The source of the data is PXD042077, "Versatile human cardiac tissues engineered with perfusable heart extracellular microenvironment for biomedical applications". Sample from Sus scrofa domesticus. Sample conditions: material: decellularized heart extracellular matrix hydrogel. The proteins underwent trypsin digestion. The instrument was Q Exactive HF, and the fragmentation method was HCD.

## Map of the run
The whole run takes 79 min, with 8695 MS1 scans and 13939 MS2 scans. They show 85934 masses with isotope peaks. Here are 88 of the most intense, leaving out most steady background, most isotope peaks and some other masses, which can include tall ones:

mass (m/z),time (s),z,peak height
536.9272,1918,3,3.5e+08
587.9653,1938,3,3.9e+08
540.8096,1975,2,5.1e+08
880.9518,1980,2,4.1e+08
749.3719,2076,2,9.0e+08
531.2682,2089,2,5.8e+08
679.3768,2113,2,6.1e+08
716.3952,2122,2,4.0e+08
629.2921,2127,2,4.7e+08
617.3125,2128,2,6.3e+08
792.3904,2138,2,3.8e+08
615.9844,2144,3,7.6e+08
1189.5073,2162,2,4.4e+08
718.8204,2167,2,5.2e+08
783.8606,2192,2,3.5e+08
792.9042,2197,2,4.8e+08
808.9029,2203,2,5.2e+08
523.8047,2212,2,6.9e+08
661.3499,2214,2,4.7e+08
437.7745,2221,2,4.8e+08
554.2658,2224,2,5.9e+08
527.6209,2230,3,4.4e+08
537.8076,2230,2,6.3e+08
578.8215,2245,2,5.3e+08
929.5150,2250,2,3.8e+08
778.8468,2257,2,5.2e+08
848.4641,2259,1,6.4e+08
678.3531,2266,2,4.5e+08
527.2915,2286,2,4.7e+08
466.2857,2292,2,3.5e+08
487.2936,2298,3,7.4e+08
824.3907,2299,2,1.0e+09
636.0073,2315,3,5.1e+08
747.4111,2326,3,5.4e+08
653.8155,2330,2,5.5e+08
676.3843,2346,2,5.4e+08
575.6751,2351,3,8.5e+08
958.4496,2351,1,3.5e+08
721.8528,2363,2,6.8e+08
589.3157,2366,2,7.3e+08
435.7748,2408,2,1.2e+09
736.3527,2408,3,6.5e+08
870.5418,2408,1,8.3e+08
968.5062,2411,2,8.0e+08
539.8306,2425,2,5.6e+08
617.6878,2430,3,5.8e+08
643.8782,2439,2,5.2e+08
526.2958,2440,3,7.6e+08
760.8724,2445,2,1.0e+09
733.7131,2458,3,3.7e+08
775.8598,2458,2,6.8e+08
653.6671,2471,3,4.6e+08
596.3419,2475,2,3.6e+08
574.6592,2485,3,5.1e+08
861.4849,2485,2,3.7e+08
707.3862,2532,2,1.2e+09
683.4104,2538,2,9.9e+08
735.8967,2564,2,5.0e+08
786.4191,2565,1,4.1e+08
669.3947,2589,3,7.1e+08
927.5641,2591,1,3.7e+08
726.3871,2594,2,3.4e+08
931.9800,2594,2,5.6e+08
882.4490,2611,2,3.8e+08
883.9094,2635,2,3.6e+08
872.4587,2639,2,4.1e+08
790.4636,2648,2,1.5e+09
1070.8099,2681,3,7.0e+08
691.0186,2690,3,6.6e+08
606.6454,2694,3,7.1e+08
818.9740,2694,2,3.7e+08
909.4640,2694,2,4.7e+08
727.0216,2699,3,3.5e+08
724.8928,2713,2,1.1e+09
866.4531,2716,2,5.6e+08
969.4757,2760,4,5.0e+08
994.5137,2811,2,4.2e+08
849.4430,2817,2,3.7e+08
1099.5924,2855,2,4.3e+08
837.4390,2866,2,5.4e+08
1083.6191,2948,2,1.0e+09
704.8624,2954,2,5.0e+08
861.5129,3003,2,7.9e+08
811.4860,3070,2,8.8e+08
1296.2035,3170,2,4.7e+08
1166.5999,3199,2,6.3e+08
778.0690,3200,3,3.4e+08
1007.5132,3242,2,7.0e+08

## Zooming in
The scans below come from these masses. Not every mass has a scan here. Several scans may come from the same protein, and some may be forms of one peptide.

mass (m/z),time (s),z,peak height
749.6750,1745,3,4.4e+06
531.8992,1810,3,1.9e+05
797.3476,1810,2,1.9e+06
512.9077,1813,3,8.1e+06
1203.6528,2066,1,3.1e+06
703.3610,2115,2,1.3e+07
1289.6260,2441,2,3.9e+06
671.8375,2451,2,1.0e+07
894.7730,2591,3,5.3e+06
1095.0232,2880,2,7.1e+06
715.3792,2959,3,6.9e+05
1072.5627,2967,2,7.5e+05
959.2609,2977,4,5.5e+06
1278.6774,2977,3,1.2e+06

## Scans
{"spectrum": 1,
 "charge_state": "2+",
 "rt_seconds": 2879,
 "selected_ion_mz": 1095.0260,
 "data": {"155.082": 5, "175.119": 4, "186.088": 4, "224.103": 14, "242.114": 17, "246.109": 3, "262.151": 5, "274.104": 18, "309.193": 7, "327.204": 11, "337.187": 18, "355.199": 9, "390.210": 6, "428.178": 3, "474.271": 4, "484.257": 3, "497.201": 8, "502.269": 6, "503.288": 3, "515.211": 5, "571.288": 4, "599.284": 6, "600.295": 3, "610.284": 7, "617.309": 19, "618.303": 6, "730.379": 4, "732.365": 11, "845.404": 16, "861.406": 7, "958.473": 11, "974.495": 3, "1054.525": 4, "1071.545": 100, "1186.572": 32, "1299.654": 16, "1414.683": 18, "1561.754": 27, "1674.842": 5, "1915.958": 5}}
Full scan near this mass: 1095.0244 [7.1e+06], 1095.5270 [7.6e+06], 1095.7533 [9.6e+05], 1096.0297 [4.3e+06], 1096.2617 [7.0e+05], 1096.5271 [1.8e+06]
Top hit: (cam)-TDPGSIFDIDPLEDNIQSR
Est. probability: 0.70
Annotation: 155.082 internal-PG, 175.119 y1, 224.103 internal-PGS-H2O, 242.114 internal-PGS, 246.109 a2, 262.151 y2, 274.104 b2, 355.199 internal-PGSI, 390.210 y3, 428.178 b4, 497.201 b5-H2O, 502.269 internal-PGSIF, 515.211 b5, 610.284 b6-H2O, 732.365 y6, 861.406 y7, 958.473 y17(2+), 974.495 y8, 1054.525 y9-NH3, 1071.545 y9, 1186.572 y10, 1299.654 y11, 1414.683 y12, 1561.754 y13, 1674.842 y14, 1915.958 y17

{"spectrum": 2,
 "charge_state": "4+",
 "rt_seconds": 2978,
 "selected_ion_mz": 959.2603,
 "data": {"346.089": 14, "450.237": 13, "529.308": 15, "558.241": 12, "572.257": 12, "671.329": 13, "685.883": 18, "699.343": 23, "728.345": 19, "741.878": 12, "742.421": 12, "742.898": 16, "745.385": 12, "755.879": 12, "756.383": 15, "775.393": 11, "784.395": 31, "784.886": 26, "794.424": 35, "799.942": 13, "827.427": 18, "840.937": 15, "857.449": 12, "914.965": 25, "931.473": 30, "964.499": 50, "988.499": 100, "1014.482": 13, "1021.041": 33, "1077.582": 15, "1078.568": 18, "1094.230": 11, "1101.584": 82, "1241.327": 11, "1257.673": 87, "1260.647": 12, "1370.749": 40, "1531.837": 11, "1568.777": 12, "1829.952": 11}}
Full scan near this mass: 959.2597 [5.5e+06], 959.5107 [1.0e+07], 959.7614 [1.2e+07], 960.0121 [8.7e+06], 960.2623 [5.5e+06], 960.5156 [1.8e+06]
Top hit: LGPSTVVLDHTGGFEGLLLVDDDLLGVIGHSNFGTIR
Est. probability: 0.90
Annotation: 346.089 internal-DDD, 685.883 y13(2+), 742.421 y14(2+), 755.879 b15(2+), 756.383 b15(2+) M+1, 775.393 b16-H2O(2+), 784.395 b16(2+), 794.424 y7, 799.942 y15(2+), 840.937 b17(2+), 857.449 y16(2+), 914.965 y17(2+), 931.473 y8, 964.499 y18(2+), 988.499 y9, 1021.041 y19(2+), 1077.582 y20(2+), 1101.584 y10, 1257.673 y12, 1370.749 y13

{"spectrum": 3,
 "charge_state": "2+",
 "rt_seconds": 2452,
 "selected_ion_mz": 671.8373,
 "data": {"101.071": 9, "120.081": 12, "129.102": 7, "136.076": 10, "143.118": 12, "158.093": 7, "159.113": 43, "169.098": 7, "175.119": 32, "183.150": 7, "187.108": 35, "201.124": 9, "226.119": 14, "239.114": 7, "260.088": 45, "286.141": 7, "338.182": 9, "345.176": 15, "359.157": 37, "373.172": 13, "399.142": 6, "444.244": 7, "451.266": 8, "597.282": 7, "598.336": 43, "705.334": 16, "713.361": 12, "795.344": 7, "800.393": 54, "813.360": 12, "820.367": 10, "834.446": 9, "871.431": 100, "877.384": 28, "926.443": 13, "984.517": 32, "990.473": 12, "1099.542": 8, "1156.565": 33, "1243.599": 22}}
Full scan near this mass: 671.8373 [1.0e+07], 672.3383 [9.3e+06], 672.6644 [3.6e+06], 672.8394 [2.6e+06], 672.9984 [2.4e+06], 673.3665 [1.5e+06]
Top hit: VSGDIASDFLYR
Est. probability: 0.99
Annotation: 120.081 immonium F, 136.076 immonium Y, 158.093 y1-NH3, 159.113 a2, 169.098 b2-H2O, 175.119 y1, 187.108 b2, 226.119 b3-H2O, 260.088 internal-SGD, 286.141 internal-GDI, 338.182 y2, 359.157 b4, 373.172 internal-SGDI, 451.266 y3, 598.336 y4, 713.361 y5, 800.393 y6, 871.431 y7, 984.517 y8, 1099.542 y9, 1156.565 y10, 1243.599 y11

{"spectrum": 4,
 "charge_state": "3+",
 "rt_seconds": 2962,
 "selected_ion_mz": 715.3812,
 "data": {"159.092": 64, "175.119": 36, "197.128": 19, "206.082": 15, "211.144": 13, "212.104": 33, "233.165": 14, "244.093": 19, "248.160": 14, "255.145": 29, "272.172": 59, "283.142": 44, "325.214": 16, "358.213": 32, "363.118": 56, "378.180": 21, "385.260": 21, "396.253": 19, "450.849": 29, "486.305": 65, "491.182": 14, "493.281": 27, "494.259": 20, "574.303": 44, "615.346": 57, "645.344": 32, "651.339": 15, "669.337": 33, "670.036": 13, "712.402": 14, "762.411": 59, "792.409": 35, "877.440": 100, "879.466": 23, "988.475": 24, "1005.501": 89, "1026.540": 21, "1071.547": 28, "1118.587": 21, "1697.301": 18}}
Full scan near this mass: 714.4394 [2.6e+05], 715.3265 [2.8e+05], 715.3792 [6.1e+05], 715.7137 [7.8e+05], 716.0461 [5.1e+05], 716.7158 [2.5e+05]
Top hit: LSWPNAPIFIQDFETLPR
Est. probability: 0.99
Annotation: 159.092 immonium W, 175.119 y1, 211.144 internal-PI, 212.104 internal-PN, 244.093 internal-QD, 255.145 y2-NH3, 272.172 y2, 283.142 internal-PNA, 358.213 internal-PIF, 385.260 y3, 486.305 y4, 493.281 internal-PNAPI, 615.346 y5, 669.337 b6, 762.411 y6, 877.440 y7, 879.466 b8, 988.475 y8-NH3, 1005.501 y8, 1026.540 b9, 1118.587 y9

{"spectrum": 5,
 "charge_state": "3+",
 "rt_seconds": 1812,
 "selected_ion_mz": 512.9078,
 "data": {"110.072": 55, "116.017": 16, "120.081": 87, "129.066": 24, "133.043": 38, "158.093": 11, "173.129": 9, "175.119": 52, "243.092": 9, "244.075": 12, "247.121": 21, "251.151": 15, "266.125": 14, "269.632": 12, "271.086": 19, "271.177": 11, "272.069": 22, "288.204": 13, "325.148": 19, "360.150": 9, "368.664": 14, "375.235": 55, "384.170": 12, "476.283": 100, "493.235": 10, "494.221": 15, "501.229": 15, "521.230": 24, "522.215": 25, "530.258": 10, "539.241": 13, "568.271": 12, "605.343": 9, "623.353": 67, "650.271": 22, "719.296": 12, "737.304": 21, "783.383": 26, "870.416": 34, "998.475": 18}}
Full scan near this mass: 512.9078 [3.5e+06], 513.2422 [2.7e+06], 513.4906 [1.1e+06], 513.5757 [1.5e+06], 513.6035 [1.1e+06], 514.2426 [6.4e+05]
Top hit: QC(cam)IHQSC(cam)FTSLR
Est. probability: 0.99
Annotation: 110.072 immonium H, 120.081 immonium F, 133.043 immonium C(cam), 158.093 y1-NH3, 175.119 y1, 251.151 internal-IH, 266.125 internal-HQ, 271.086 b2-H2O, 271.177 y2-NH3, 272.069 b2-NH3, 288.204 y2, 325.148 b5-H2O(2+), 368.664 b6-H2O(2+), 375.235 y3, 384.170 b3-H2O, 476.283 y4, 521.230 b4-H2O, 522.215 b4-NH3, 539.241 b4, 568.271 y9(2+), 605.343 y5-H2O, 623.353 y5, 650.271 b5-NH3, 737.304 b6-NH3, 783.383 y6, 870.416 y7, 998.475 y8

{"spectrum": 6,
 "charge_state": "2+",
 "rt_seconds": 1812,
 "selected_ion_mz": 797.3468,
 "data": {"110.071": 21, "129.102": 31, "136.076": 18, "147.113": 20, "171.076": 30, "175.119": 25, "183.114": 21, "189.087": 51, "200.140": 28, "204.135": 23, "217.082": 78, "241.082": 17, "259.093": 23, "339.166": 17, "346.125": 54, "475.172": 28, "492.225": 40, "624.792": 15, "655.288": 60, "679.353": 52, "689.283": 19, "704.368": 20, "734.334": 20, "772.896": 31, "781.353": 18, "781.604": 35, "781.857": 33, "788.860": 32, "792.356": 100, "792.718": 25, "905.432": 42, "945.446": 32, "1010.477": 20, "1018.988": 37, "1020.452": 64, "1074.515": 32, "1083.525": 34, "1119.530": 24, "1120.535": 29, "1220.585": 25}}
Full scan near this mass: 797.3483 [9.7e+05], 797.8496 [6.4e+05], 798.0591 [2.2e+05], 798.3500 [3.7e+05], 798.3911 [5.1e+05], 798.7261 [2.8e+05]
Top hit: SEEEVDIHYC(cam)QGK
Est. probability: 0.99
Annotation: 110.071 immonium H, 129.102 y1-H2O, 136.076 immonium Y, 147.113 y1, 189.087 a2, 204.135 y2, 217.082 b2, 241.082 internal-EE-H2O, 259.093 internal-EE, 346.125 b3, 475.172 b4, 492.225 y4, 624.792 y10(2+), 655.288 y5, 792.356 y6, 905.432 y7, 1020.452 y8, 1119.530 y9, 1120.535 y9 M+1

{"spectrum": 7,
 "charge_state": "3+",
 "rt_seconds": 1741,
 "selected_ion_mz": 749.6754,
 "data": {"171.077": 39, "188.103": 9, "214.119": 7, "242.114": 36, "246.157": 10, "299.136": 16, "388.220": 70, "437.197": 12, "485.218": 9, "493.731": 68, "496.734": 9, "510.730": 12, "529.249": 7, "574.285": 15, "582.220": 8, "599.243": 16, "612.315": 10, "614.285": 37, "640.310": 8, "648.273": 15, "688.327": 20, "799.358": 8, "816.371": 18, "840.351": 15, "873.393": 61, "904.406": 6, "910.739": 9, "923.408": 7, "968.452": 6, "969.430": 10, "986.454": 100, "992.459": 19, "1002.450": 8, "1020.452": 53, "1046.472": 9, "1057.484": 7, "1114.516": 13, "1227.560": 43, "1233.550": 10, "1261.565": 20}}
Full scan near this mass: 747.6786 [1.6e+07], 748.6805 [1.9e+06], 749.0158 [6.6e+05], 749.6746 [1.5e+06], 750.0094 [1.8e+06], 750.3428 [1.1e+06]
Top hit: PSHPGPTGEAGPAARAC(cam)GSPGC(cam)R
Est. probability: 0.55
Annotation: 510.730 y9(2+), 614.285 b14(2+), 799.358 b17-NH3(2+), 1002.450 y9-H2O, 1020.452 y9, 1227.560 b14

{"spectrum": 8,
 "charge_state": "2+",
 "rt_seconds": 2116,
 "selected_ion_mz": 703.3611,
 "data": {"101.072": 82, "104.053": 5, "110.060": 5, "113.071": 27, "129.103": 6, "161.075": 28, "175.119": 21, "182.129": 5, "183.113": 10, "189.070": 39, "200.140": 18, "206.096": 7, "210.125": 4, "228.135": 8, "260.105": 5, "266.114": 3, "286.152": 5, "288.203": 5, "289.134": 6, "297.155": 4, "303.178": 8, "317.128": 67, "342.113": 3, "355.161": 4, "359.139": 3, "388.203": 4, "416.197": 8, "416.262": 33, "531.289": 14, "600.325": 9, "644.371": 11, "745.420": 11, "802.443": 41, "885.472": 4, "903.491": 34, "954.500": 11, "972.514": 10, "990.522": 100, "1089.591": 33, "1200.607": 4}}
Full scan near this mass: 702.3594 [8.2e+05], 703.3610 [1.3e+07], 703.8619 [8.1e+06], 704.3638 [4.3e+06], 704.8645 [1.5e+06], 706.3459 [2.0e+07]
Top hit: GMQVSTGTLDIQR
Est. probability: 0.99
Annotation: 101.072 immonium Q, 104.053 immonium M, 161.075 a2, 175.119 y1, 189.070 b2, 200.140 internal-QV-CO, 228.135 internal-QV, 260.105 internal-MQ, 286.152 y2-NH3, 289.134 a3, 303.178 y2, 317.128 b3, 388.203 a4, 416.197 b4, 416.262 y3, 531.289 y4, 600.325 y11-H2O(2+), 644.371 y5, 745.420 y6, 802.443 y7, 885.472 y8-H2O, 903.491 y8, 972.514 y9-H2O, 990.522 y9, 1089.591 y10

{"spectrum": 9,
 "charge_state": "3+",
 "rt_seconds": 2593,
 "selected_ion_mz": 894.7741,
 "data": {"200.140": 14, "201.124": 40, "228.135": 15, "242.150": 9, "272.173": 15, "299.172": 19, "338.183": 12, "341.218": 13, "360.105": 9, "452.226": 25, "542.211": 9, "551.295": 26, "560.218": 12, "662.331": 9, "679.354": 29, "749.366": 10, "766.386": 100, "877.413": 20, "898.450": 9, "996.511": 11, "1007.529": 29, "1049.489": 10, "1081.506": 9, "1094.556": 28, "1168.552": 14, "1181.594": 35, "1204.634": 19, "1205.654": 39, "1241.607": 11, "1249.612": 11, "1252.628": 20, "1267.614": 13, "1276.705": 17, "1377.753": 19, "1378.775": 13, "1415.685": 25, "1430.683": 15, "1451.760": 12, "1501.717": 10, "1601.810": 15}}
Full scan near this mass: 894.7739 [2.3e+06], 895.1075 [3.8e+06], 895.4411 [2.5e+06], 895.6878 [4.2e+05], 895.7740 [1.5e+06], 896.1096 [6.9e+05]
Top hit: SLEDDISLAHSVYASSLQSQVNYR
Est. probability: 0.99
Annotation: 200.140 internal-QV-CO, 201.124 b2, 228.135 internal-QV, 242.150 internal-LQ, 338.183 y2, 360.105 internal-EDD, 452.226 y3, 542.211 b5-H2O, 551.295 y4, 560.218 b5, 662.331 y5-NH3, 679.354 y5, 749.366 y6-NH3, 766.386 y6, 877.413 y7-NH3, 996.511 y18-H2O(2+), 1007.529 y8, 1094.556 y9, 1168.552 b11, 1181.594 y10, 1241.607 y22(2+), 1249.612 b12-H2O, 1252.628 y11, 1267.614 b12, 1415.685 y12, 1430.683 b13, 1501.717 b14, 1601.810 y14

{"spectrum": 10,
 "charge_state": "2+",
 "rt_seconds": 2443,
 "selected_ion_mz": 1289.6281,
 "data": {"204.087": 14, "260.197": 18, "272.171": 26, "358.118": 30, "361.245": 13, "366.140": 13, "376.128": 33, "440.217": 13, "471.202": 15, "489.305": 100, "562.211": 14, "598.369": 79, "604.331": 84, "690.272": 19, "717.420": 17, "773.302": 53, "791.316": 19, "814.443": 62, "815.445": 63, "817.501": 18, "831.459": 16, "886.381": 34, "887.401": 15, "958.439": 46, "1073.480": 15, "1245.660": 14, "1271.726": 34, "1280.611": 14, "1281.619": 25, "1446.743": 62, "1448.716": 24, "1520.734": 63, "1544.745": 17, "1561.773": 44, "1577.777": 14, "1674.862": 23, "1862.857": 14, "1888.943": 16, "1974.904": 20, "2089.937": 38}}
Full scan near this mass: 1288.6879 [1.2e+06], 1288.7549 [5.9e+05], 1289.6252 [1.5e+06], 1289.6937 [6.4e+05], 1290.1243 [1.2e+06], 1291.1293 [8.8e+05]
Top hit: ILYVDLDLHHGDGVEDAFSFTSK
Est. probability: 0.60
Annotation: 489.305 b4, 604.331 b5, 717.420 b6, 814.443 b7-H2O, 815.445 b7-H2O M+1, 1280.611 prec-H2O(2+), 1448.716 b13, 1862.857 b17, 1974.904 y18, 2089.937 y19

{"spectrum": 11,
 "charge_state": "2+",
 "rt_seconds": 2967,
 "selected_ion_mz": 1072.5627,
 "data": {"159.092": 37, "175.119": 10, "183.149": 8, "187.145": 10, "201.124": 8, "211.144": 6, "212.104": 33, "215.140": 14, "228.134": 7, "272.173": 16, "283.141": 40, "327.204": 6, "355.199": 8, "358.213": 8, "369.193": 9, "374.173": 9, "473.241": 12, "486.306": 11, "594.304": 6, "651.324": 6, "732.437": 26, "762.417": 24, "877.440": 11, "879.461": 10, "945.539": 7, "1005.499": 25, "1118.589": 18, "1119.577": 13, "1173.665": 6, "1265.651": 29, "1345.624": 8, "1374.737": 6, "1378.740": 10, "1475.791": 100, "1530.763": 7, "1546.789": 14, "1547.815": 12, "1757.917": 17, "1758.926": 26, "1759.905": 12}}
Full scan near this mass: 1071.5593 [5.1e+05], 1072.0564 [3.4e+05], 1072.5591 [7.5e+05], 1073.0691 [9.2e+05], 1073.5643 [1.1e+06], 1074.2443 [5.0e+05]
Same neutral mass as scan 4, at another charge and at about the same time. Shared peaks include that scan's b8, y1, y2, y4, y6, y7, y8 and y9.
Top hit: LSWPNAPIFIQDFETLPR
Est. probability: 0.99
Annotation: 159.092 immonium W, 175.119 y1, 183.149 internal-PI-CO, 187.145 internal-TL-CO, 201.124 b2, 211.144 internal-PI, 212.104 internal-PN, 215.140 internal-TL, 272.173 y2, 283.141 internal-PNA, 358.213 internal-PIF, 369.193 b3-H2O, 486.306 y4, 651.324 b6-H2O, 762.417 y6, 877.440 y7, 879.461 b8, 1005.499 y8, 1118.589 y9, 1265.651 y10, 1378.740 y11, 1475.791 y12, 1757.917 y15, 1758.926 y15 M+1

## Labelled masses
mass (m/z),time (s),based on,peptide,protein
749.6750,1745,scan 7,PSHPGPTGEAGPAARAC(cam)GSPGC(cam)R (uncertain),-
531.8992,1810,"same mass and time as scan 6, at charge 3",SEEEVDIHYC(cam)QGK,VWF
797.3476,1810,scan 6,SEEEVDIHYC(cam)QGK,VWF
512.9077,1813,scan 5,QC(cam)IHQSC(cam)FTSLR,MFAP5
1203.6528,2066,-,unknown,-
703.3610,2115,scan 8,GMQVSTGTLDIQR,Nebulette isoform 1 (A0A480EV78)
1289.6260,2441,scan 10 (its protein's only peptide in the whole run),ILYVDLDLHHGDGVEDAFSFTSK (uncertain),"Histone deacetylase 8 (A0A480MIE7), if the peptide is right (rests on one peptide)"
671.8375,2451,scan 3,VSGDIASDFLYR,Nebulin-related-anchoring protein (A0A8D0WAQ0)
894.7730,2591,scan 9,SLEDDISLAHSVYASSLQSQVNYR,Nebulin-related-anchoring protein (A0A8D0WAQ0)
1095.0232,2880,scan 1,(cam)-TDPGSIFDIDPLEDNIQSR (uncertain),"Nebulette isoform 1 (A0A480EV78), if the peptide is right"
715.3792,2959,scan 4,LSWPNAPIFIQDFETLPR,VWF
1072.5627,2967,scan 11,LSWPNAPIFIQDFETLPR,VWF
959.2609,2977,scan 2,LGPSTVVLDHTGGFEGLLLVDDDLLGVIGHSNFGTIR,RNF123
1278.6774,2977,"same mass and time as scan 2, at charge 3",LGPSTVVLDHTGGFEGLLLVDDDLLGVIGHSNFGTIR,RNF123

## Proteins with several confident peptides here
- Scans 3 and 9: 2 peptides of Nebulin-related-anchoring protein (A0A8D0WAQ0). These scans cover residues 1080-1103 and 1297-1308 of its 1727 residues.
- Scans 4, 6 and 11: 2 peptides of von Willebrand factor (VWF, Q28833). These scans cover residues 1311-1328 and 2410-2422 of its 2482 residues.